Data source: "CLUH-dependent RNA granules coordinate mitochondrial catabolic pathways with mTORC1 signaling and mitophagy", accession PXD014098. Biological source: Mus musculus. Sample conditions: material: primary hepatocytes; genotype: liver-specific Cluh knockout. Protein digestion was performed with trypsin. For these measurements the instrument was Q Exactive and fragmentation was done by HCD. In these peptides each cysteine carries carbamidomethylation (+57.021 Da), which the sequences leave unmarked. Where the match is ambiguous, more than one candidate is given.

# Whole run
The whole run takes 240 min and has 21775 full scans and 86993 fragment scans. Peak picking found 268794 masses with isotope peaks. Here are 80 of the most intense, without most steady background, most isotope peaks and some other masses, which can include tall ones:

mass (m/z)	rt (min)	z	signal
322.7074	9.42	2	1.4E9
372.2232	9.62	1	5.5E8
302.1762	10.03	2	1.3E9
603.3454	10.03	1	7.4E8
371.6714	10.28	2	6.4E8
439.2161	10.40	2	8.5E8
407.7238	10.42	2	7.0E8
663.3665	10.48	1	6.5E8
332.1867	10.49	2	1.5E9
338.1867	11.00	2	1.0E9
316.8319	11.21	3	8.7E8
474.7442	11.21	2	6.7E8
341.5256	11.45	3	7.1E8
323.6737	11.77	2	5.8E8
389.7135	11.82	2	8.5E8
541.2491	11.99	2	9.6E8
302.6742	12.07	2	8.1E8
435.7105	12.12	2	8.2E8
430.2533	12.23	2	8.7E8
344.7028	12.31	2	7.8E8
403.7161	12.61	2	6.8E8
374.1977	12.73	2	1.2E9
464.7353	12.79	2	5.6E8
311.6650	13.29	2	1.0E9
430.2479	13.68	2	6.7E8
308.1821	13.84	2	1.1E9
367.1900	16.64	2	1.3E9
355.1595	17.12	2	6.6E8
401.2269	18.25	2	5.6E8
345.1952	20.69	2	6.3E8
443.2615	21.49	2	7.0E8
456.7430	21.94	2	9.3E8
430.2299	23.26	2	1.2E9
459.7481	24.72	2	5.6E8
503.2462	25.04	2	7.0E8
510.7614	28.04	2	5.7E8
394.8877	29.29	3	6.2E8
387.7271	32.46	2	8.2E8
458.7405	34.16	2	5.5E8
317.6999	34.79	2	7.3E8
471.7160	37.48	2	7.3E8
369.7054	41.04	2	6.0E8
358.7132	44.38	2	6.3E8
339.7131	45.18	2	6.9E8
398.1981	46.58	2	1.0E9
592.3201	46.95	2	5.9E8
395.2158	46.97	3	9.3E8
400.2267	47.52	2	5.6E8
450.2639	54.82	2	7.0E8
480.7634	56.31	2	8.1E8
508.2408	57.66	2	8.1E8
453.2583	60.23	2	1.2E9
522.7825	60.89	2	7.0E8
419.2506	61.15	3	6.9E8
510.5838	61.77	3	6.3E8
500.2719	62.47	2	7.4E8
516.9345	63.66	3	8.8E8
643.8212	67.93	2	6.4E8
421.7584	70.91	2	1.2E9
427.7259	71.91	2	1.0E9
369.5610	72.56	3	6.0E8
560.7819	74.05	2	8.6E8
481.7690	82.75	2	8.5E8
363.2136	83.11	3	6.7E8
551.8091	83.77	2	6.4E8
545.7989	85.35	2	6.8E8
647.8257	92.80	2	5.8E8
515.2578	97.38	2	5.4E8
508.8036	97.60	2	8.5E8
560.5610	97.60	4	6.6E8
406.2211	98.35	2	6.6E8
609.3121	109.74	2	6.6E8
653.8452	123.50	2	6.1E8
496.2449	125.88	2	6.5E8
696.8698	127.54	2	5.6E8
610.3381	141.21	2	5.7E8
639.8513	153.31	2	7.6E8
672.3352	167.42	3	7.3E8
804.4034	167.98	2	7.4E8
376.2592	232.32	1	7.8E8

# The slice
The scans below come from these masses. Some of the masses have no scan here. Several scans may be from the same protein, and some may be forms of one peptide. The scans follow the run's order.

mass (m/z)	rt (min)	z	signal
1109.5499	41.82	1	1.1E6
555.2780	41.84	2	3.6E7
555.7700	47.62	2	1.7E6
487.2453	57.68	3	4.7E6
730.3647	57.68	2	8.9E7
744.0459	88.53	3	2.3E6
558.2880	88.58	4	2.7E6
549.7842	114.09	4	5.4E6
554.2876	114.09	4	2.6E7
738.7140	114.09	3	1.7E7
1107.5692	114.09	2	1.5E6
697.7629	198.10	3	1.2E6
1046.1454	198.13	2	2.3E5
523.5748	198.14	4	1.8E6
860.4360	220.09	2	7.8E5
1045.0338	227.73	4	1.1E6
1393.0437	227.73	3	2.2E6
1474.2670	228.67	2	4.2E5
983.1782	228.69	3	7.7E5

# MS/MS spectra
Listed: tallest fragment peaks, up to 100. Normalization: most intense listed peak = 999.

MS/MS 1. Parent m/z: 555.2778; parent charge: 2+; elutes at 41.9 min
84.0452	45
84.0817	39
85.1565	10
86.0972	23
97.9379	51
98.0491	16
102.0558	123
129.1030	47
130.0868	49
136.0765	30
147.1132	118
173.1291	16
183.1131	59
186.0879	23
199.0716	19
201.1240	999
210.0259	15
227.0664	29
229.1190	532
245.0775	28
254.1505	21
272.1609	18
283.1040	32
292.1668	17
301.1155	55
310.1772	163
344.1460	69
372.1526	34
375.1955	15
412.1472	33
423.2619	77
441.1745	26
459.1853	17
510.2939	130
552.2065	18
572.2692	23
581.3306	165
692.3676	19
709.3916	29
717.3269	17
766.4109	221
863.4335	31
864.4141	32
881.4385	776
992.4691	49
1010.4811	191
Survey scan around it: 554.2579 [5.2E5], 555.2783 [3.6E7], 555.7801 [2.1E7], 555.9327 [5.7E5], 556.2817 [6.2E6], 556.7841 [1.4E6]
Putative peptide: VEDGQASLYK, probability 99%
From: Flavin-containing monooxygenase 1 (Fmo1, P50285)
Labelled peaks: 84.0452 (immonium E-H2O) | 84.0817 (immonium K-NH3) | 86.0972 (immonium L/I) | 102.0558 (immonium E) | 129.1030 (y1-H2O+) | 130.0868 (y1-NH3+) | 136.0765 (immonium Y) | 147.1132 (y1+) | 186.0879 (internal-GQ) | 201.1240 (a2+) | 227.0664 (internal-ED-H2O) | 229.1190 (b2+) | 245.0775 (internal-ED) | 254.1505 (internal-ASL-H2O) | 272.1609 (internal-ASL) | 292.1668 (y2-H2O+) | 301.1155 (internal-DGQ) | 310.1772 (y2+) | 344.1460 (b3+) | 372.1526 (internal-DGQA) | 375.1955 (y7-NH3++) | 423.2619 (y3+) | 510.2939 (y4+) | 581.3306 (y5+) | 692.3676 (y6-NH3+) | 709.3916 (y6+) | 766.4109 (y7+) | 863.4335 (y8-H2O+) | 864.4141 (y8-NH3+) | 881.4385 (y8+) | 992.4691 (y9-H2O+) | 1010.4811 (y9+)

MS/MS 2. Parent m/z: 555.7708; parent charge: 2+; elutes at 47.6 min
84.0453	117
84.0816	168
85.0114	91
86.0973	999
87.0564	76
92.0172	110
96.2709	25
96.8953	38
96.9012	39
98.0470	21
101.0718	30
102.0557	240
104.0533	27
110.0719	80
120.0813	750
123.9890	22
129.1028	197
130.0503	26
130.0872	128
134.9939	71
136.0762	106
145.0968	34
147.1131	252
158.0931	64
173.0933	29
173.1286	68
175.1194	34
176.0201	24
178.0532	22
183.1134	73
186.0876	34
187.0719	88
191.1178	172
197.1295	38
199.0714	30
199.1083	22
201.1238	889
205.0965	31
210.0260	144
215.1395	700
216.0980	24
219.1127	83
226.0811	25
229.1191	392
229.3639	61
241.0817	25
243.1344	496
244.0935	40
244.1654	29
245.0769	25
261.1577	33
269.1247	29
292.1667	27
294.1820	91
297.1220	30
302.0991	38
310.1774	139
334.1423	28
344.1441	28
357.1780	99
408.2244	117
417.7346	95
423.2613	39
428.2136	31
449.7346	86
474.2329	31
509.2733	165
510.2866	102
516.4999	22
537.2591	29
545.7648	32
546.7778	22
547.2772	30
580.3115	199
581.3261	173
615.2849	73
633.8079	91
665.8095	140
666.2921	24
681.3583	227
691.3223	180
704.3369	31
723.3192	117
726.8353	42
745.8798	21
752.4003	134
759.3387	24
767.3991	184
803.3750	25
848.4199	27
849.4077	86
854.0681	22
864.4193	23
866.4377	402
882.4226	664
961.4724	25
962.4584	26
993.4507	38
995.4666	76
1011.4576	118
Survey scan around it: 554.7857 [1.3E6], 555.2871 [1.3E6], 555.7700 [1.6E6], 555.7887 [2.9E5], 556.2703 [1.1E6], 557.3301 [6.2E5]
Compared with scan 1, the neutral mass is about 0.99 Da heavier. The peaks in common include scan 1's b2+, b3+, y1+, y2+, y3+, y4+ and y5+. Shifted by that mass: that scan's y7+ to 767.3991, y8+ to 882.4226, y9+ to 1011.4576.
Putative peptide: VEDGQ(deam)ASLYK, probability 98%
From: Flavin-containing monooxygenase 1 (Fmo1, P50285)
Labelled peaks: 84.0453 (immonium E-H2O) | 84.0816 (immonium K-NH3) | 86.0973 (immonium L/I) | 102.0557 (immonium E) | 129.1028 (y1-H2O+) | 130.0872 (y1-NH3+) | 136.0762 (immonium Y) | 147.1131 (y1+) | 201.1238 (a2+) | 229.1191 (b2+) | 292.1667 (y2-H2O+) | 302.0991 (internal-EDG) | 310.1774 (y2+) | 344.1441 (b3+) | 423.2613 (y3+) | 510.2866 (y4+) | 581.3261 (y5+) | 767.3991 (y7+) | 864.4193 (y8-H2O+) | 882.4226 (y8+) | 993.4507 (y9-H2O+) | 1011.4576 (y9+)

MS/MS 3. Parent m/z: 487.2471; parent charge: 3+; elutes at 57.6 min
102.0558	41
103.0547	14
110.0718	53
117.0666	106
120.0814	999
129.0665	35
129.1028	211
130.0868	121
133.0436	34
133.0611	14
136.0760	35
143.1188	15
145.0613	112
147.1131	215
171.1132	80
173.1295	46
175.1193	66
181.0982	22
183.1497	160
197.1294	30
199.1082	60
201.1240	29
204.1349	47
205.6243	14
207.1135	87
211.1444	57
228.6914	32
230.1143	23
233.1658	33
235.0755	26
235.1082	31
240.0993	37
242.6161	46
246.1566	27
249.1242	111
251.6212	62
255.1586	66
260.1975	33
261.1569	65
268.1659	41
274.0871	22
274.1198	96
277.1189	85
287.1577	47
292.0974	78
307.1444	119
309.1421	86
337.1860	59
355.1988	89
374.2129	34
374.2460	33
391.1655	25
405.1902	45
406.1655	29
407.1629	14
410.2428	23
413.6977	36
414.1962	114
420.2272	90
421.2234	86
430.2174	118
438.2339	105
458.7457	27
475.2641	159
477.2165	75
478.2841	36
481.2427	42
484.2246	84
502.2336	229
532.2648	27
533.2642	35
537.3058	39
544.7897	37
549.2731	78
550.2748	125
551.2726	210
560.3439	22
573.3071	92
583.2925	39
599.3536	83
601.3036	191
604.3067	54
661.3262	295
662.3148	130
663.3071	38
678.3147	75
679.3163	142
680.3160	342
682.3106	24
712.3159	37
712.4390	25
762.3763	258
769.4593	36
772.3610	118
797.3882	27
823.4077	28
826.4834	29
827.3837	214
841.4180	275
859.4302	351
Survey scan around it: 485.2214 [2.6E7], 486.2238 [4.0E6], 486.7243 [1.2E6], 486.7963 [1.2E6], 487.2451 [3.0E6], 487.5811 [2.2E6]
Putative peptide: PLGSM(ox)VPTGETQAR, probability 99%
From: Flavin-containing monooxygenase 1 (Fmo1, P50285)
Labelled peaks: 102.0558 (immonium E) | 175.1193 (y1+) | 183.1497 (a2+) | 211.1444 (b2+) | 246.1566 (y2+) | 268.1659 (b3+) | 274.0871 (internal-GSM(ox)-H2O) | 292.0974 (internal-GSM(ox)) | 337.1860 (b4-H2O+) | 355.1988 (b4+) | 374.2129 (y3+) | 391.1655 (internal-GSM(ox)V) | 430.2174 (y8++) | 438.2339 (b5-CH4SO+) | 475.2641 (y4+) | 481.2427 (precursor-H2O+++) | 484.2246 (b5-H2O+) | 502.2336 (b5+) | 537.3058 (b6-CH4SO+) | 573.3071 (a6+) | 583.2925 (b6-H2O+) | 601.3036 (b6+) | 604.3067 (y5+) | 661.3262 (y6+) | 762.3763 (y7+) | 841.4180 (y8-H2O+) | 859.4302 (y8+)

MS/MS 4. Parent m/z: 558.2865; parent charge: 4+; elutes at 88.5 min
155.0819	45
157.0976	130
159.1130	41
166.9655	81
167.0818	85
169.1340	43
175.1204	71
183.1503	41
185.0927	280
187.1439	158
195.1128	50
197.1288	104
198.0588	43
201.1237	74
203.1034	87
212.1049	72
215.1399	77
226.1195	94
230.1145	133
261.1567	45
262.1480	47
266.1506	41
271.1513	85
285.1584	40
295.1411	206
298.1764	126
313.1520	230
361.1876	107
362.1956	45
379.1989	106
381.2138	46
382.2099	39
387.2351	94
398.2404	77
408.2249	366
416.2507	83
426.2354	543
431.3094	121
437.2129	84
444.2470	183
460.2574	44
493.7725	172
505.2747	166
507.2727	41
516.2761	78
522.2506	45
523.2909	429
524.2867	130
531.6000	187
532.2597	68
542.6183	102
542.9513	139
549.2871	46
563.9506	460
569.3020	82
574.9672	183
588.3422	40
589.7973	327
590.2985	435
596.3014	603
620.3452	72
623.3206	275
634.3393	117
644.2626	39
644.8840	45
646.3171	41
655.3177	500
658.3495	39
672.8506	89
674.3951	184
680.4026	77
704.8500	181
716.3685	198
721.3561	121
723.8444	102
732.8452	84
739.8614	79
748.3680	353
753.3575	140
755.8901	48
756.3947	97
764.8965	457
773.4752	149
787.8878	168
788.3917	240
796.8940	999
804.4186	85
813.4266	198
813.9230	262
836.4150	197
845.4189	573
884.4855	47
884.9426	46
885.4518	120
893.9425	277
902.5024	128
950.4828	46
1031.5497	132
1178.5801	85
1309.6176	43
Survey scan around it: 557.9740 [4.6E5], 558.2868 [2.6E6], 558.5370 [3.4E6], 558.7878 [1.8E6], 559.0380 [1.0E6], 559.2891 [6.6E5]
Putative peptide: GATTLPPPSVMM(ox)EEVNERKK, probability 98%
From: Flavin-containing monooxygenase 1 (Fmo1, P50285)
Labelled peaks: 157.0976 (internal-PS-CO) | 167.0818 (internal-PS-H2O) | 185.0927 (internal-PS) | 187.1439 (internal-TL-CO) | 195.1128 (internal-PP) | 197.1288 (internal-TL-H2O) | 203.1034 (internal-TT) | 212.1049 (b3-H2O+) | 215.1399 (internal-TL) | 230.1145 (b3+) | 313.1520 (b4-H2O+) | 379.1989 (internal-PPPS) | 381.2138 (internal-PPSV) | 387.2351 (y6++) | 416.2507 (a5+) | 426.2354 (b5-H2O+) | 431.3094 (y3+) | 437.2129 (y10+++) | 444.2470 (b5+) | 507.2727 (y8-H2O++) | 516.2761 (y8++) | 523.2909 (b6-H2O+) | 531.6000 (y13+++) | 563.9506 (y14+++) | 589.7973 (y9++) | 590.2985 (y9++ M+1) | 596.3014 (y15+++) | 620.3452 (b7-H2O+) | 623.3206 (y10-CH4SO++) | 646.3171 (y10-H2O++) | 655.3177 (y10++) | 672.8506 (y11-CH4SO++) | 674.3951 (y5+) | 704.8500 (y11++) | 716.3685 (y12-CH4SO++) | 739.8614 (y12-NH3++) | 748.3680 (y12++) | 764.8965 (y13-CH4SO++) | 773.4752 (y6+) | 787.8878 (y13-H2O++) | 788.3917 (y13-NH3++) | 796.8940 (y13++) | 804.4186 (b9-H2O+) | 836.4150 (y14-H2O++) | 845.4189 (y14++) | 884.4855 (y7-H2O+) | 884.9426 (y15-H2O++) | 893.9425 (y15++) | 902.5024 (y7+) | 950.4828 (y16++) | 1031.5497 (y8+) | 1178.5801 (y9+) | 1309.6176 (y10+)

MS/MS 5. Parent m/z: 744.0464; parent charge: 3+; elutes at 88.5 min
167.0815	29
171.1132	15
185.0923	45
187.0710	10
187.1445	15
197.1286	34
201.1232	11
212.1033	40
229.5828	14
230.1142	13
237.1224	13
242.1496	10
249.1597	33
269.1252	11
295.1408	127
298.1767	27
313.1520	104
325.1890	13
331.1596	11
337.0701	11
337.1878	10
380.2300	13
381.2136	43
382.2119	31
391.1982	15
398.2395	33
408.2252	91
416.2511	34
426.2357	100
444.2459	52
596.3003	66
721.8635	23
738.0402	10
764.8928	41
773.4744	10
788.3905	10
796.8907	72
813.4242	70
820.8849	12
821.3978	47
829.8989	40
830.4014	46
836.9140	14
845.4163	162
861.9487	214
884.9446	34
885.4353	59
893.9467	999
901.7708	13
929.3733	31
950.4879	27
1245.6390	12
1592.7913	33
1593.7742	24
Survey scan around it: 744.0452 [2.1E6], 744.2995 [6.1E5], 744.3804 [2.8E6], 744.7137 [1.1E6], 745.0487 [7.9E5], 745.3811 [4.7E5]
Putative peptide: GATTLPPPSVMM(ox)EEVNERKK, probability 45%; GATTLPPPSVM(ox)MEEVNERKK, probability 40%
The peaks do not settle the modification site.
From: Flavin-containing monooxygenase 1 (Fmo1, P50285)
Labelled peaks under the best match: 167.0815 (internal-PS-H2O) | 185.0923 (internal-PS) | 212.1033 (b3-H2O+) | 230.1142 (b3+) | 313.1520 (b4-H2O+) | 331.1596 (b4+) | 381.2136 (internal-PPSV) | 416.2511 (a5+) | 426.2357 (b5-H2O+) | 444.2459 (b5+) | 738.0402 (precursor-H2O+++) | 764.8928 (y13-CH4SO++) | 773.4744 (y6+) | 788.3905 (y13-NH3++) | 796.8907 (y13++) | 813.4242 (y14-CH4SO++) | 836.9140 (y14-NH3++) | 845.4163 (y14++) | 861.9487 (y15-CH4SO++) | 884.9446 (y15-H2O++) | 885.4353 (y15-NH3++) | 893.9467 (y15++) | 950.4879 (y16++) | 1592.7913 (y13+)

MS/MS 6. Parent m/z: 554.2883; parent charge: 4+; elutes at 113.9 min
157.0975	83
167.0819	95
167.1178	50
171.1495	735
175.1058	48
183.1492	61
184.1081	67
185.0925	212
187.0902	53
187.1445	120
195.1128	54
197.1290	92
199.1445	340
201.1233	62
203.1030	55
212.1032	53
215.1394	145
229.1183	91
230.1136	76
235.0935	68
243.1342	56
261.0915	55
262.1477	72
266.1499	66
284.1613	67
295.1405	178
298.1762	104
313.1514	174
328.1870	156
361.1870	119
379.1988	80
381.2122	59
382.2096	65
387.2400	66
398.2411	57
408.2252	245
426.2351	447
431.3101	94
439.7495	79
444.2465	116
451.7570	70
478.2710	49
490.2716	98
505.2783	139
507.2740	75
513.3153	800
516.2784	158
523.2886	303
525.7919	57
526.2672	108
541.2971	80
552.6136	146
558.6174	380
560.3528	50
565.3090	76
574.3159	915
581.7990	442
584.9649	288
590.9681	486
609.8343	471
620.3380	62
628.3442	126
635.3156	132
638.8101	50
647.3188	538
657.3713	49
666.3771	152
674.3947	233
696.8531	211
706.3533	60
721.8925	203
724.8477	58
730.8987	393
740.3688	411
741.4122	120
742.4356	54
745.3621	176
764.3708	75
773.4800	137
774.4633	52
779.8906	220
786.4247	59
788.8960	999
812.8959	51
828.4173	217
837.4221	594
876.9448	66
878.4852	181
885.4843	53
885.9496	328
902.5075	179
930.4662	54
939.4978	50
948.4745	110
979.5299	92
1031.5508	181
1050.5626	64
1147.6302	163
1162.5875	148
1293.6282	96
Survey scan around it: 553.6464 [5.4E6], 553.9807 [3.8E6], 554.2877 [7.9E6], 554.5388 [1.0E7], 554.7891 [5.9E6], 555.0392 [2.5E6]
Relative to scan 4, the neutral mass is about 15.99 Da lighter. Shared peaks include that scan's b3+, b5+, y3+, y5+, y6++, y7+, y8+ and y8++. Shifted by that mass, divided by the ion's charge: scan 4's y9+ to 1162.5875, y9++ to 581.7990, y10+ to 1293.6282, y10++ to 647.3188, y11++ to 696.8531.
Putative peptide: GATTLPPPSVMMEEVNERKK, probability 99%
From: Flavin-containing monooxygenase 1 (Fmo1, P50285)
Labelled peaks: 157.0975 (internal-PS-CO) | 167.0819 (internal-PS-H2O) | 167.1178 (internal-PP-CO) | 185.0925 (internal-PS) | 187.1445 (internal-TL-CO) | 195.1128 (internal-PP) | 197.1290 (internal-TL-H2O) | 201.1233 (internal-EV-CO) | 203.1030 (internal-TT) | 212.1032 (b3-H2O+) | 215.1394 (internal-TL) | 229.1183 (internal-EV) | 230.1136 (b3+) | 261.0915 (internal-ME) | 266.1499 (internal-PSV-H2O) | 284.1613 (internal-PSV) | 313.1514 (b4-H2O+) | 379.1988 (internal-PPPS) | 381.2122 (internal-PPSV) | 387.2400 (y6++) | 426.2351 (b5-H2O+) | 431.3101 (y3+) | 444.2465 (b5+) | 451.7570 (y7++) | 507.2740 (y8-H2O++) | 516.2784 (y8++) | 523.2886 (b6-H2O+) | 526.2672 (y13+++) | 541.2971 (b6+) | 558.6174 (y14+++) | 560.3528 (y4+) | 581.7990 (y9++) | 590.9681 (y15+++) | 620.3380 (b7-H2O+) | 638.8101 (y10-NH3++) | 647.3188 (y10++) | 657.3713 (y5-NH3+) | 674.3947 (y5+) | 696.8531 (y11++) | 740.3688 (y12++) | 779.8906 (y13-H2O++) | 788.8960 (y13++) | 828.4173 (y14-H2O++) | 837.4221 (y14++) | 876.9448 (y15-H2O++) | 885.4843 (y7-NH3+) | 885.9496 (y15++) | 902.5075 (y7+) | 1031.5508 (y8+) | 1162.5875 (y9+) | 1293.6282 (y10+)
Another precursor seems to contribute: VVEIAPATHLDPQLR, 3+, precursor 553.65. Ions: 199.1445 (b2+) | 328.1870 (b3+) | 513.3153 (y4+) | 628.3442 (y5+) | 878.4852 (y7+) | 979.5299 (y8+) | 1147.6302 (y10+)

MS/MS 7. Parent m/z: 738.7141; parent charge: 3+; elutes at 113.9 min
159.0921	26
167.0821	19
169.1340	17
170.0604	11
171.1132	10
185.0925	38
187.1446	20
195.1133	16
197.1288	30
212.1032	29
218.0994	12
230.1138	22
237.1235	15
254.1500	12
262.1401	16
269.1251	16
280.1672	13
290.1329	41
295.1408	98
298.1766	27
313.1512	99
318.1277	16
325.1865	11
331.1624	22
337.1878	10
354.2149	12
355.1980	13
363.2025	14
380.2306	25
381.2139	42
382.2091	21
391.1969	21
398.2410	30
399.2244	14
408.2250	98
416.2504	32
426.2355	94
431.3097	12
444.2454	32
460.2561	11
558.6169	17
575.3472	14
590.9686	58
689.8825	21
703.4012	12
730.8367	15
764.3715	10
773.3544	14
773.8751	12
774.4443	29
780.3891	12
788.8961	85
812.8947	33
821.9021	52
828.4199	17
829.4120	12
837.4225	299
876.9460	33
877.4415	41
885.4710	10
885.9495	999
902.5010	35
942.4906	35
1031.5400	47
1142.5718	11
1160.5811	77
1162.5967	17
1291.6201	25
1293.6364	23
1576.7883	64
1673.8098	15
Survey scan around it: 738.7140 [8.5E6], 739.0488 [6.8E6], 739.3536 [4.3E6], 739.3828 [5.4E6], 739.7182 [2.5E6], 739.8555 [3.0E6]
The same neutral mass as scan 6, in a different charge state and at about the same time. The peaks in common include that scan's y3+, y7+, y8+, y9+, y10+, y13++, y14++ and y15++.
Putative peptide: GATTLPPPSVMMEEVNERKK, probability 99%
From: Flavin-containing monooxygenase 1 (Fmo1, P50285)
Labelled peaks: 167.0821 (internal-PS-H2O) | 185.0925 (internal-PS) | 195.1133 (internal-PP) | 212.1032 (b3-H2O+) | 230.1138 (b3+) | 313.1512 (b4-H2O+) | 331.1624 (b4+) | 381.2139 (internal-PPSV) | 416.2504 (a5+) | 426.2355 (b5-H2O+) | 431.3097 (y3+) | 444.2454 (b5+) | 780.3891 (y13-NH3++) | 788.8961 (y13++) | 828.4199 (y14-H2O++) | 837.4225 (y14++) | 876.9460 (y15-H2O++) | 877.4415 (y15-NH3++) | 885.4710 (y7-NH3+) | 885.9495 (y15++) | 902.5010 (y7+) | 942.4906 (y16++) | 1031.5400 (y8+) | 1162.5967 (y9+) | 1293.6364 (y10+) | 1576.7883 (y13+)

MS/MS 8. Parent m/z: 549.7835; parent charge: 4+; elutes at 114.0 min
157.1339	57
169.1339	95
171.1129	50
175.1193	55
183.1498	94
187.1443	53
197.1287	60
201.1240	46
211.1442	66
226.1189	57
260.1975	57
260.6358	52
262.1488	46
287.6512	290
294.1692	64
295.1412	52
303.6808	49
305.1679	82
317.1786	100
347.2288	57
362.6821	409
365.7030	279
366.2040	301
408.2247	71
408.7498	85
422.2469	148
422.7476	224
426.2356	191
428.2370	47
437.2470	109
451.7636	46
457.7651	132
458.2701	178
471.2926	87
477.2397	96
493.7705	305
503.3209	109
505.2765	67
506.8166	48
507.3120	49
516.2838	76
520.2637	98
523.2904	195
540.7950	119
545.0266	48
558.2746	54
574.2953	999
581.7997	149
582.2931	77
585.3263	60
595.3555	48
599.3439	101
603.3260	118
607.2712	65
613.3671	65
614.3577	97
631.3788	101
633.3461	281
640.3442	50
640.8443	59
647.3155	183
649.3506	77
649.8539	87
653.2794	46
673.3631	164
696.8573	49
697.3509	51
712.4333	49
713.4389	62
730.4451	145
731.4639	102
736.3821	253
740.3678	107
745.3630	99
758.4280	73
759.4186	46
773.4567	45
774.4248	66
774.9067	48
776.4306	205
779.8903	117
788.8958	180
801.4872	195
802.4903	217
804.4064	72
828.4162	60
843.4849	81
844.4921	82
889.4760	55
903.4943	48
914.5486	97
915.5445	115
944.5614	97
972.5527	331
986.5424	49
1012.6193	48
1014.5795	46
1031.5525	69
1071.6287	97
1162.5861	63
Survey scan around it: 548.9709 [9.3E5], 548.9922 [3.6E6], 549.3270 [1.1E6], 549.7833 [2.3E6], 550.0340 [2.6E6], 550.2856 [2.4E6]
Putative peptide: GAT(-h2o)TLPPPSVMMEEVNERKK, probability 45%; GATT(-h2o)LPPPSVMMEEVNERKK, probability 40%
The peaks do not settle the modification site.
From: Flavin-containing monooxygenase 1 (Fmo1, P50285)
Labelled peaks under the best match: 295.1412 (b4-H2O+) | 408.2247 (b5-H2O+) | 426.2356 (b5+) | 451.7636 (y7++) | 505.2765 (b6-H2O+) | 516.2838 (y8++) | 523.2904 (b6+) | 581.7997 (y9++) | 647.3155 (y10++) | 696.8573 (y11++) | 740.3678 (y12++) | 773.4567 (y6+) | 779.8903 (y13-H2O++) | 788.8958 (y13++) | 828.4162 (y14-H2O++) | 903.4943 (b10+) | 1031.5525 (y8+) | 1162.5861 (y9+)

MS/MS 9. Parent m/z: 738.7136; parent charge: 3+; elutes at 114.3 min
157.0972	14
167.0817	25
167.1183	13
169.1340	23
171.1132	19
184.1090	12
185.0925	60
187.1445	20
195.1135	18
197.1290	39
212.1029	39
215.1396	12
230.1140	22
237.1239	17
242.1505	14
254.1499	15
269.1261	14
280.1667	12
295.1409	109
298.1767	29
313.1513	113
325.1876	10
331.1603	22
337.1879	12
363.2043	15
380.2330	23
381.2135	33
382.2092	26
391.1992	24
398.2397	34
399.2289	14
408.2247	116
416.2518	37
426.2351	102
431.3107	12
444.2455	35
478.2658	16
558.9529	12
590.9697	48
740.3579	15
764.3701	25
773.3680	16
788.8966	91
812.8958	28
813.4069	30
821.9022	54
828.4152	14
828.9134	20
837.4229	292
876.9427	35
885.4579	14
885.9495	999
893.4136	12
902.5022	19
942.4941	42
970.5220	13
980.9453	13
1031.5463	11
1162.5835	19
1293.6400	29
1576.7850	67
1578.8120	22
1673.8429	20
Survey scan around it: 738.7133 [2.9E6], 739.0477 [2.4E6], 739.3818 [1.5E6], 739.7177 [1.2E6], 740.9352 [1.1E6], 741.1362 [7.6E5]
Same precursor as scan 7 and at about the same time. Recurring here: that scan's y8+, y9+, y10+, y13+, y13++, y14++, y15++ and y16++.
Putative peptide: GATTLPPPSVMMEEVNERKK, probability 99%
From: Flavin-containing monooxygenase 1 (Fmo1, P50285)
Labelled peaks: 157.0972 (internal-PS-CO) | 167.0817 (internal-PS-H2O) | 167.1183 (internal-PP-CO) | 185.0925 (internal-PS) | 187.1445 (internal-TL-CO) | 195.1135 (internal-PP) | 197.1290 (internal-TL-H2O) | 212.1029 (b3-H2O+) | 215.1396 (internal-TL) | 230.1140 (b3+) | 313.1513 (b4-H2O+) | 331.1603 (b4+) | 381.2135 (internal-PPSV) | 416.2518 (a5+) | 426.2351 (b5-H2O+) | 431.3107 (y3+) | 444.2455 (b5+) | 478.2658 (internal-PPPSV) | 740.3579 (y12++) | 788.8966 (y13++) | 828.4152 (y14-H2O++) | 828.9134 (y14-NH3++) | 837.4229 (y14++) | 876.9427 (y15-H2O++) | 885.9495 (y15++) | 902.5022 (y7+) | 942.4941 (y16++) | 1031.5463 (y8+) | 1162.5835 (y9+) | 1293.6400 (y10+) | 1576.7850 (y13+) | 1673.8429 (y14+)

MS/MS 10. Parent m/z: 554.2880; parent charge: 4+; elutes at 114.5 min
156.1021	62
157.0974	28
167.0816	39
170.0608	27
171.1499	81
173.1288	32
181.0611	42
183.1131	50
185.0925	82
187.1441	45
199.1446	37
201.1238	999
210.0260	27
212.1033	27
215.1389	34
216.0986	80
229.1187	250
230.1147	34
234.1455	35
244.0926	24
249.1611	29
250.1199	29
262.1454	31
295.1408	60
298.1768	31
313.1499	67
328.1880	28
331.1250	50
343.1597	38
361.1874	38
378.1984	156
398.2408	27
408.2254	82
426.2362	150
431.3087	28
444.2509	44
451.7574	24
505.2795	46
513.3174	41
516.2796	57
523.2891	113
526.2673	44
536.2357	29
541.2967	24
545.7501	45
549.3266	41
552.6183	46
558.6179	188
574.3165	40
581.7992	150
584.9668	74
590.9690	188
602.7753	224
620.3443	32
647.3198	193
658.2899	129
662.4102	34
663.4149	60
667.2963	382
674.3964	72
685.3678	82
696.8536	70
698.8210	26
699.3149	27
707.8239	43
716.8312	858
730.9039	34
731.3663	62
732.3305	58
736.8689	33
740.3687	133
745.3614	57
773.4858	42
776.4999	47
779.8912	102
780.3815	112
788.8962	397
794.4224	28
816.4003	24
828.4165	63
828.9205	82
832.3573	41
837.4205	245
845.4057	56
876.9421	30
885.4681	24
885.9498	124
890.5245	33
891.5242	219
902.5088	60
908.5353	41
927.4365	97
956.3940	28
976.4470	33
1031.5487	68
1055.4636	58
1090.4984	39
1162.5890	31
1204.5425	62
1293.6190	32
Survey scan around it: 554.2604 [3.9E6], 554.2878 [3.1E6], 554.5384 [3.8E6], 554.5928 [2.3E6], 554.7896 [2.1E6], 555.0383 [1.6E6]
Same precursor as scan 6. Recurring here: scan 6's y11++, y12++, y13++, y13+++, y14++, y14+++, y15++ and y15+++.
Putative peptide: GATTLPPPSVMMEEVNERKK, probability 99%
From: Flavin-containing monooxygenase 1 (Fmo1, P50285)
Labelled peaks: 212.1033 (b3-H2O+) | 230.1147 (b3+) | 313.1499 (b4-H2O+) | 343.1597 (internal-EVN) | 426.2362 (b5-H2O+) | 431.3087 (y3+) | 444.2509 (b5+) | 451.7574 (y7++) | 516.2796 (y8++) | 523.2891 (b6-H2O+) | 526.2673 (y13+++) | 541.2967 (b6+) | 558.6179 (y14+++) | 581.7992 (y9++) | 590.9690 (y15+++) | 620.3443 (b7-H2O+) | 647.3198 (y10++) | 674.3964 (y5+) | 696.8536 (y11++) | 731.3663 (y12-H2O++) | 740.3687 (y12++) | 779.8912 (y13-H2O++) | 780.3815 (y13-NH3++) | 788.8962 (y13++) | 828.4165 (y14-H2O++) | 828.9205 (y14-H2O++ M+1) | 837.4205 (y14++) | 876.9421 (y15-H2O++) | 885.9498 (y15++) | 902.5088 (y7+) | 1031.5487 (y8+) | 1162.5890 (y9+)
Another precursor seems to contribute: SQDLLTSLTK, 2+, precursor 553.31. Ions: 216.0986 (b2+) | 331.1250 (b3+) | 549.3266 (y5+) | 662.4102 (y6+) | 890.5245 (y8+)

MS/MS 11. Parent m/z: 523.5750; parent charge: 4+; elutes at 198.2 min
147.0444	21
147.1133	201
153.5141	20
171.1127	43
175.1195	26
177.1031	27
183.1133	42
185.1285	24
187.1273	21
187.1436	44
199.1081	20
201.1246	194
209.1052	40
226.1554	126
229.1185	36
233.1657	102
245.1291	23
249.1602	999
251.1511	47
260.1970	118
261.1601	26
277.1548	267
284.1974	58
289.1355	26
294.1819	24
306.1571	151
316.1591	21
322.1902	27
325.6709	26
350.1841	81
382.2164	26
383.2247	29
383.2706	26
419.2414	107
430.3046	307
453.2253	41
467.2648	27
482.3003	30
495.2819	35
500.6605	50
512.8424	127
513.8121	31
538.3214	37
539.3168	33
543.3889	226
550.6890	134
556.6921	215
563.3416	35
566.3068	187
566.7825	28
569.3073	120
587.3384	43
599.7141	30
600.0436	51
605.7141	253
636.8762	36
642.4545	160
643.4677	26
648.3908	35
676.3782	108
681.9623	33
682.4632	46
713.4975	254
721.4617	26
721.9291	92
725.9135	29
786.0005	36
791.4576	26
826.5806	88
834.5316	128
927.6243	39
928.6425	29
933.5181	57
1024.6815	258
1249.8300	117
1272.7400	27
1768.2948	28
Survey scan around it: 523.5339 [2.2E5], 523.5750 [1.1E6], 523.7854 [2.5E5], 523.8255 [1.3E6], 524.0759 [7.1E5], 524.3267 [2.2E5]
Putative peptide: YIFPAHLPKPTLAVIGLIK, probability 99%
From: Flavin-containing monooxygenase 1 (Fmo1, P50285)
Labelled peaks: 147.1133 (y1+) | 171.1127 (internal-AV) | 185.1285 (internal-LA) | 187.1436 (y3++) | 199.1081 (internal-PT) | 209.1052 (internal-AH) | 226.1554 (internal-PK) | 233.1657 (internal-IF-CO) | 245.1291 (internal-FP) | 249.1602 (a2+) | 251.1511 (internal-HL) | 260.1970 (y2+) | 261.1601 (internal-IF) | 277.1548 (b2+) | 284.1974 (internal-LAV) | 306.1571 (internal-PAH) | 322.1902 (internal-AHL) | 419.2414 (internal-PAHL) | 430.3046 (y4+) | 453.2253 (internal-FPAH) | 482.3003 (internal-PTLAV) | 500.6605 (y14+++) | 512.8424 (y10++) | 543.3889 (y5+) | 556.6921 (y16+++) | 605.7141 (y17+++) | 642.4545 (y6+) | 681.9623 (y13++) | 682.4632 (y13++ M+1) | 713.4975 (y7+) | 786.0005 (y15++) | 826.5806 (y8+) | 834.5316 (y16++) | 927.6243 (y9+) | 1024.6815 (y10+) | 1249.8300 (y12+)

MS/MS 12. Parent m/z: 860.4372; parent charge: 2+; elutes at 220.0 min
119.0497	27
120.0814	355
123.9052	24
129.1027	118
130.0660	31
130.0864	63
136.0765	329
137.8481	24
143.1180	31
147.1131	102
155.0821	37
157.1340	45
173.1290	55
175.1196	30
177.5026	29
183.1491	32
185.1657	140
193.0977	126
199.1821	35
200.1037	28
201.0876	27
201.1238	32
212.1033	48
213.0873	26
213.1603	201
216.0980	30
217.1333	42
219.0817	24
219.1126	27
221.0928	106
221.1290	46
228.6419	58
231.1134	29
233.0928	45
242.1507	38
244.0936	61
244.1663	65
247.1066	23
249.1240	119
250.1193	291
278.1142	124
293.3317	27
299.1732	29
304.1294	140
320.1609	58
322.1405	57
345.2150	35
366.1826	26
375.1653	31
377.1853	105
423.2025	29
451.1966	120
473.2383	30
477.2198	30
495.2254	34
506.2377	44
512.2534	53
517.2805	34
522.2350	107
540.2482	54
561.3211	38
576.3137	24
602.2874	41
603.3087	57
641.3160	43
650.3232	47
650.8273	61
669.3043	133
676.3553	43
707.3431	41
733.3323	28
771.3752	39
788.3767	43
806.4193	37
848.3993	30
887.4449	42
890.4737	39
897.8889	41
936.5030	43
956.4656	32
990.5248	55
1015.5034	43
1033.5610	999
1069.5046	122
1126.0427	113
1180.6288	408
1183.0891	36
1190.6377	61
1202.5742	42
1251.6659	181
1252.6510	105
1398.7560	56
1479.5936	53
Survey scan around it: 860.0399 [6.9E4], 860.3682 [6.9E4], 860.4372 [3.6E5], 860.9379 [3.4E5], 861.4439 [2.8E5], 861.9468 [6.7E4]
Putative peptide: GYTFAFPFLDESVVK, probability 99%
From: Flavin-containing monooxygenase 1 (Fmo1, P50285)
Labelled peaks: 120.0814 (immonium F) | 129.1027 (y1-H2O+) | 130.0864 (y1-NH3+) | 136.0765 (immonium Y) | 147.1131 (y1+) | 193.0977 (a2+) | 219.1126 (internal-FA) | 221.0928 (b2+) | 221.1290 (internal-TF-CO) | 231.1134 (internal-TF-H2O) | 249.1240 (internal-TF) | 304.1294 (b3-H2O+) | 320.1609 (internal-TFA) | 322.1405 (b3+) | 366.1826 (internal-FAF) | 451.1966 (b4-H2O+) | 473.2383 (internal-PFLD) | 512.2534 (a5+) | 517.2805 (y9++) | 522.2350 (b5-H2O+) | 540.2482 (b5+) | 561.3211 (y5+) | 602.2874 (internal-PFLDE) | 669.3043 (b6-H2O+) | 676.3553 (y6+) | 936.5030 (y8+) | 1033.5610 (y9+) | 1180.6288 (y10+) | 1251.6659 (y11+)

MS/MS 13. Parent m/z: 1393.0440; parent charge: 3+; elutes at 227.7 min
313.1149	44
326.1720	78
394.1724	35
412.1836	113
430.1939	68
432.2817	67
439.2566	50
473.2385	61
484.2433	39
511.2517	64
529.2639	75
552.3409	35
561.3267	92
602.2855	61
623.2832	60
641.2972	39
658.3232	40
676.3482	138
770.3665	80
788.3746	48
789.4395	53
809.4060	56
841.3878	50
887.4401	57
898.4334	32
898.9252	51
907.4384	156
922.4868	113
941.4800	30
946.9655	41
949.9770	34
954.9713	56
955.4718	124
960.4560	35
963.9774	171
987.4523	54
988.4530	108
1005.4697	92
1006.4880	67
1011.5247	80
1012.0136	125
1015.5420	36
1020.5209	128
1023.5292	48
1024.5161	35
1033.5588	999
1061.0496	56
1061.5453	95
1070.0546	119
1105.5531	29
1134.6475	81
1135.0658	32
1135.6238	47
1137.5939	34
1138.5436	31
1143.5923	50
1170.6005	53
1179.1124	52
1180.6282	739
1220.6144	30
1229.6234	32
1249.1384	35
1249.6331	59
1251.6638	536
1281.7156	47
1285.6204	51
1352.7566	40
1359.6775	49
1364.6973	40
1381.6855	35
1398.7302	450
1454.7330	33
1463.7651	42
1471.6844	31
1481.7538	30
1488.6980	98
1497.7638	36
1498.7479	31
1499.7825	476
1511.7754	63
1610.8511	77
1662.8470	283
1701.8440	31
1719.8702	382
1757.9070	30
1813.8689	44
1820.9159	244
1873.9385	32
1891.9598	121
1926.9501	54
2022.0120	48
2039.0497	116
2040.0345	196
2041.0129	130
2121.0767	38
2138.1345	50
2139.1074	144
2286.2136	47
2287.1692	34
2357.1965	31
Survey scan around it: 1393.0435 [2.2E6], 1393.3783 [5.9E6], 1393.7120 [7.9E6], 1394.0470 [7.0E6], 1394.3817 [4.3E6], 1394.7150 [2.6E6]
Compared with scan 12, this peptide measures about 2457.25 Da heavier. The peaks in common include scan 12's y5+, y6+, y9+, y10+ and y11+.
Putative peptide: ENSVVFNNTPKEEPIDIIVFATGYTFAFPFLDESVVK, probability 99%
From: Flavin-containing monooxygenase 1 (Fmo1, P50285)
Labelled peaks: 313.1149 (b3-H2O+) | 326.1720 (internal-PID) | 412.1836 (b4-H2O+) | 430.1939 (b4+) | 432.2817 (y4+) | 439.2566 (internal-PIDI) | 473.2385 (internal-PFLD) | 484.2433 (internal-PKEE) | 511.2517 (b5-H2O+) | 529.2639 (b5+) | 552.3409 (internal-PIDII) | 561.3267 (y5+) | 602.2855 (internal-PFLDE) | 658.3232 (b6-H2O+) | 676.3482 (y6+) | 789.4395 (y7+) | 898.4334 (b16-H2O++) | 898.9252 (b16-NH3++) | 907.4384 (b16++) | 954.9713 (b17-H2O++) | 955.4718 (b17-NH3++) | 963.9774 (b17++) | 987.4523 (b9-H2O+) | 1005.4697 (b9+) | 1011.5247 (b18-H2O++) | 1012.0136 (b18-NH3++) | 1015.5420 (y9-H2O+) | 1020.5209 (b18++) | 1033.5588 (y9+) | 1061.0496 (b19-H2O++) | 1061.5453 (b19-NH3++) | 1070.0546 (b19++) | 1135.0658 (b20-NH3++) | 1143.5923 (b20++) | 1170.6005 (b21-NH3++) | 1179.1124 (b21++) | 1180.6282 (y10+) | 1220.6144 (b22-H2O++) | 1229.6234 (b22++) | 1249.1384 (b23-H2O++) | 1249.6331 (b23-NH3++) | 1251.6638 (y11+) | 1398.7302 (y12+) | 1454.7330 (b26-H2O++) | 1471.6844 (b13-NH3+) | 1488.6980 (b13+) | 1499.7825 (y13+) | 1662.8470 (y14+) | 1701.8440 (y15-H2O+) | 1719.8702 (y15+) | 1813.8689 (b16+) | 1820.9159 (y16+) | 1873.9385 (y17-H2O+) | 1891.9598 (y17+) | 1926.9501 (b17+) | 2022.0120 (b18-H2O+) | 2040.0345 (b18+) | 2121.0767 (b19-H2O+) | 2139.1074 (b19+) | 2357.1965 (b21+)

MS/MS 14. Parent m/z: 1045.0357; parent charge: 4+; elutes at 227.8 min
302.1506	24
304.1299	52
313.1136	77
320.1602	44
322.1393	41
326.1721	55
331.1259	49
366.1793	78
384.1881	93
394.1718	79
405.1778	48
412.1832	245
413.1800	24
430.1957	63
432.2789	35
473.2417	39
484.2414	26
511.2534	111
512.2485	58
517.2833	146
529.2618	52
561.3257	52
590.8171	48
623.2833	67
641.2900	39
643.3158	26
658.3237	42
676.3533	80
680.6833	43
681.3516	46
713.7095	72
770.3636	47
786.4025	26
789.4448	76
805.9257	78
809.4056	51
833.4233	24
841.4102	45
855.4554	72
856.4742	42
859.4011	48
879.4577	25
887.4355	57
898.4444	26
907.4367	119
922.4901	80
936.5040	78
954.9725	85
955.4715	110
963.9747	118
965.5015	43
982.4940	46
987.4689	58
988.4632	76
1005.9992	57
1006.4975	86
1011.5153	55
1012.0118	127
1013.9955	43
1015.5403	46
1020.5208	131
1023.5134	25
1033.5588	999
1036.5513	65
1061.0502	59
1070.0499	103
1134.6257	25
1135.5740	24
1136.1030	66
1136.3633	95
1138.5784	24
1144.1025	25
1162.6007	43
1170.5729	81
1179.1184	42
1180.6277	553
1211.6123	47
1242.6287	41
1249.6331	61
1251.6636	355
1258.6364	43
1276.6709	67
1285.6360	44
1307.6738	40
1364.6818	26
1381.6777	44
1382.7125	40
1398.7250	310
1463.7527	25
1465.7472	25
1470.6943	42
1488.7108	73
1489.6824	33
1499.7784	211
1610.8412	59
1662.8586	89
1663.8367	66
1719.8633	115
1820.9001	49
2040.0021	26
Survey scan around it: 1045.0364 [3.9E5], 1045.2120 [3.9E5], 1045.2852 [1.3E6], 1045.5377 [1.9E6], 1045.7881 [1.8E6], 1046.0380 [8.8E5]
The same neutral mass as scan 13, at another charge and at about the same time. Recurring here: that scan's y9+, y10+, y11+, y12+, y13+, y14+, y15+ and y16+.
Putative peptide: ENSVVFNNTPKEEPIDIIVFATGYTFAFPFLDESVVK, probability 99%
From: Flavin-containing monooxygenase 1 (Fmo1, P50285)
Labelled peaks: 302.1506 (internal-FAT-H2O) | 304.1299 (internal-TGY-H2O) | 313.1136 (b3-H2O+) | 320.1602 (internal-FAT) | 322.1393 (internal-TGY) | 326.1721 (internal-PID) | 331.1259 (b3+) | 366.1793 (internal-FAF) | 412.1832 (b4-H2O+) | 430.1957 (b4+) | 432.2789 (y4+) | 473.2417 (internal-PFLD) | 484.2414 (internal-PKEE) | 511.2534 (b5-H2O+) | 517.2833 (y9++) | 529.2618 (b5+) | 561.3257 (y5+) | 590.8171 (y10++) | 658.3237 (b6-H2O+) | 676.3533 (y6+) | 789.4448 (y7+) | 841.4102 (b15-NH3++) | 907.4367 (b16++) | 936.5040 (y8+) | 954.9725 (b17-H2O++) | 955.4715 (b17-NH3++) | 963.9747 (b17++) | 987.4689 (b9-H2O+) | 1011.5153 (b18-H2O++) | 1012.0118 (b18-NH3++) | 1015.5403 (y9-H2O+) | 1020.5208 (b18++) | 1033.5588 (y9+) | 1061.0502 (b19-H2O++) | 1070.0499 (b19++) | 1179.1184 (b21++) | 1180.6277 (y10+) | 1249.6331 (b23-NH3++) | 1251.6636 (y11+) | 1398.7250 (y12+) | 1465.7472 (y26-NH3++) | 1470.6943 (b13-H2O+) | 1488.7108 (b13+) | 1499.7784 (y13+) | 1662.8586 (y14+) | 1719.8633 (y15+) | 1820.9001 (y16+)

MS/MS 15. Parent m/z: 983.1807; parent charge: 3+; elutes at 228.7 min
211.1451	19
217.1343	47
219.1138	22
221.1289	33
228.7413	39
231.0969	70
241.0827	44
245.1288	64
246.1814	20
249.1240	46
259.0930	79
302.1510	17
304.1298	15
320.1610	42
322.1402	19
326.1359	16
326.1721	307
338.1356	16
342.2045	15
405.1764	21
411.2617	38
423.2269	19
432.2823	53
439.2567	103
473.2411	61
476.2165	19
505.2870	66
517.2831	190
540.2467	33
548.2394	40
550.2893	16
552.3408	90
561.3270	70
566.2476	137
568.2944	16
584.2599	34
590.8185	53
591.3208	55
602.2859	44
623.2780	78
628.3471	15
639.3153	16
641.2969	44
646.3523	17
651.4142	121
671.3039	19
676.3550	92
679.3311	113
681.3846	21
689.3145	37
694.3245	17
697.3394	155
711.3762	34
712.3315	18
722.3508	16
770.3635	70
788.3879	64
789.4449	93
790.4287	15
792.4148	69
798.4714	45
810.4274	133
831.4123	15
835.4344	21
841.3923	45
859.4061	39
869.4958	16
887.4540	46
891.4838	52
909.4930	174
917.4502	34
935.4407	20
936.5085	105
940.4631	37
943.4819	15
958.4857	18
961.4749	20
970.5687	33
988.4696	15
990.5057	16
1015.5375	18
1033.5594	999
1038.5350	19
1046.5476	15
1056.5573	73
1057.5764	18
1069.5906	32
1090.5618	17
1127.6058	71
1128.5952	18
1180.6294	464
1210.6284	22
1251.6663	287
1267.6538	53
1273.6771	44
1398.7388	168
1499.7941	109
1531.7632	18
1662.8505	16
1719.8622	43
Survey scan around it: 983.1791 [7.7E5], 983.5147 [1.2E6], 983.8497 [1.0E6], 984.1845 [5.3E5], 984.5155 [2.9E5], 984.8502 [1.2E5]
Relative to scan 12, the neutral mass is about 1227.66 Da heavier. Shared peaks include that scan's y5+, y6+, y8+, y9+, y9++, y10+ and y11+.
Putative peptide: EEPIDIIVFATGYTFAFPFLDESVVK, probability 90%
From: Flavin-containing monooxygenase 1 (Fmo1, P50285)
Labelled peaks: 211.1451 (internal-PI) | 217.1343 (internal-FP-CO) | 219.1138 (internal-FA) | 221.1289 (internal-TF-CO) | 231.0969 (a2+) | 241.0827 (b2-H2O+) | 245.1288 (internal-FP) | 246.1814 (y2+) | 249.1240 (internal-TF) | 259.0930 (b2+) | 302.1510 (internal-FAT-H2O) | 304.1298 (internal-TGY-H2O) | 320.1610 (internal-FAT) | 322.1402 (internal-TGY) | 326.1721 (internal-PID) | 338.1356 (b3-H2O+) | 342.2045 (internal-IDI) | 432.2823 (y4+) | 439.2567 (internal-PIDI) | 473.2411 (internal-PFLD) | 517.2831 (y9++) | 552.3408 (internal-PIDII) | 561.3270 (y5+) | 566.2476 (b5-H2O+) | 584.2599 (b5+) | 590.8185 (y10++) | 591.3208 (y10++ M+1) | 602.2859 (internal-PFLDE) | 651.4142 (internal-PIDIIV) | 676.3550 (y6+) | 679.3311 (b6-H2O+) | 689.3145 (internal-PFLDES) | 697.3394 (b6+) | 789.4449 (y7+) | 792.4148 (b7-H2O+) | 810.4274 (b7+) | 891.4838 (b8-H2O+) | 909.4930 (b8+) | 936.5085 (y8+) | 1015.5375 (y9-H2O+) | 1033.5594 (y9+) | 1056.5573 (b9+) | 1127.6058 (b10+) | 1180.6294 (y10+) | 1210.6284 (b11-H2O+) | 1251.6663 (y11+) | 1267.6538 (b12-H2O+) | 1398.7388 (y12+) | 1499.7941 (y13+) | 1531.7632 (b14-H2O+) | 1662.8505 (y14+) | 1719.8622 (y15+)

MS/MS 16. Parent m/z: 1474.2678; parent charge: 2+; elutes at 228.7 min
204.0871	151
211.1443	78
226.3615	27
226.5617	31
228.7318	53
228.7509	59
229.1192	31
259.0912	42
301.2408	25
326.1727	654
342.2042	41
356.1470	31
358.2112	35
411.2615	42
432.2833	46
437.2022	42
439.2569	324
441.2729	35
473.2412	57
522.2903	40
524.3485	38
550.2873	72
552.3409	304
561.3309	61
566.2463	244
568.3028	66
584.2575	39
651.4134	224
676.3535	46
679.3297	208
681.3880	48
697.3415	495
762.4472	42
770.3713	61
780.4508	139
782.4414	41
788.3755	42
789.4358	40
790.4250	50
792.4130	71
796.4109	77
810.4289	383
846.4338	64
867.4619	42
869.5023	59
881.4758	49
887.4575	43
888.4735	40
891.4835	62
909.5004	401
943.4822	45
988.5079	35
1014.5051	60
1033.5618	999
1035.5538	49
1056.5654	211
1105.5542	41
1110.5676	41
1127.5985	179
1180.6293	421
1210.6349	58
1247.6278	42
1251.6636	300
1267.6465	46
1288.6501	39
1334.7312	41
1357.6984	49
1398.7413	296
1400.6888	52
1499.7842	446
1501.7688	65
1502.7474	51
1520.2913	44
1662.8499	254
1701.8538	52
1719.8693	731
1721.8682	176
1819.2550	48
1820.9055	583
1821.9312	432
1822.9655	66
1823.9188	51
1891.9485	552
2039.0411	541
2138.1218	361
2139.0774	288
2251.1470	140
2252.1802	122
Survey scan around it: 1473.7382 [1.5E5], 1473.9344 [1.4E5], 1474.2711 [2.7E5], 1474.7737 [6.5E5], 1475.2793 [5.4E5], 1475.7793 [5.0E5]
The same neutral mass as scan 15, at another charge and at about the same time. The peaks in common include scan 15's y7+, y9+, y10+, y11+, y12+, y13+, y14+ and y15+.
Putative peptide: EEPIDIIVFATGYTFAFPFLDESVVK, probability 90%
From: Flavin-containing monooxygenase 1 (Fmo1, P50285)
Labelled peaks: 211.1443 (internal-PI) | 229.1192 (internal-ID) | 259.0912 (b2+) | 326.1727 (internal-PID) | 342.2042 (internal-IDI) | 356.1470 (b3+) | 358.2112 (internal-PFL) | 432.2833 (y4+) | 439.2569 (internal-PIDI) | 441.2729 (internal-DIIV) | 473.2412 (internal-PFLD) | 552.3409 (internal-PIDII) | 561.3309 (y5+) | 566.2463 (b5-H2O+) | 584.2575 (b5+) | 651.4134 (internal-PIDIIV) | 676.3535 (y6+) | 679.3297 (b6-H2O+) | 697.3415 (b6+) | 789.4358 (y7+) | 792.4130 (b7-H2O+) | 810.4289 (b7+) | 891.4835 (b8-H2O+) | 909.5004 (b8+) | 1033.5618 (y9+) | 1056.5654 (b9+) | 1127.5985 (b10+) | 1180.6293 (y10+) | 1210.6349 (b11-H2O+) | 1251.6636 (y11+) | 1267.6465 (b12-H2O+) | 1398.7413 (y12+) | 1499.7842 (y13+) | 1662.8499 (y14+) | 1701.8538 (y15-H2O+) | 1719.8693 (y15+) | 1820.9055 (y16+) | 1891.9485 (y17+) | 2039.0411 (y18+) | 2138.1218 (y19+) | 2251.1470 (y20+)

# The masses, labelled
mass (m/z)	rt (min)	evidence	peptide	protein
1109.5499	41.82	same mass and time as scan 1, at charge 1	VEDGQASLYK	Fmo1
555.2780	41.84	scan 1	VEDGQASLYK	Fmo1
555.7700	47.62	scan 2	VEDGQ(deam)ASLYK	Fmo1
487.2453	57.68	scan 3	PLGSM(ox)VPTGETQAR	Fmo1
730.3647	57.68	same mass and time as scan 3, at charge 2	PLGSM(ox)VPTGETQAR	Fmo1
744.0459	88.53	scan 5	GATTLPPPSVMM(ox)EEVNERKK (site uncertain)	Fmo1
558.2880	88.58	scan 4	GATTLPPPSVMM(ox)EEVNERKK	Fmo1
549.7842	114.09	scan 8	GAT(-h2o)TLPPPSVMMEEVNERKK (site uncertain)	Fmo1
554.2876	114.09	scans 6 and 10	GATTLPPPSVMMEEVNERKK	Fmo1
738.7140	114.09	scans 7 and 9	GATTLPPPSVMMEEVNERKK	Fmo1
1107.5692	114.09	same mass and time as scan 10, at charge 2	GATTLPPPSVMMEEVNERKK	Fmo1
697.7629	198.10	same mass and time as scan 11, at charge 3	YIFPAHLPKPTLAVIGLIK	Fmo1
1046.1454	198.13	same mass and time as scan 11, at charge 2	YIFPAHLPKPTLAVIGLIK	Fmo1
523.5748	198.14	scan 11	YIFPAHLPKPTLAVIGLIK	Fmo1
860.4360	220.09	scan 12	GYTFAFPFLDESVVK	Fmo1
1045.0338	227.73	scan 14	ENSVVFNNTPKEEPIDIIVFATGYTFAFPFLDESVVK	Fmo1
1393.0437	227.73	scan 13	ENSVVFNNTPKEEPIDIIVFATGYTFAFPFLDESVVK	Fmo1
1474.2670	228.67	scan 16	EEPIDIIVFATGYTFAFPFLDESVVK	Fmo1
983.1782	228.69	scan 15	EEPIDIIVFATGYTFAFPFLDESVVK	Fmo1

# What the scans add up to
- Scans 1, 2, 3, 4, 5, 6, 7, 8, 9, 10, 11, 12, 13, 14, 15 and 16: 7 peptides of Flavin-containing monooxygenase 1 (Fmo1, P50285). These scans cover residues 308-387 and 395-414 of its 532 residues.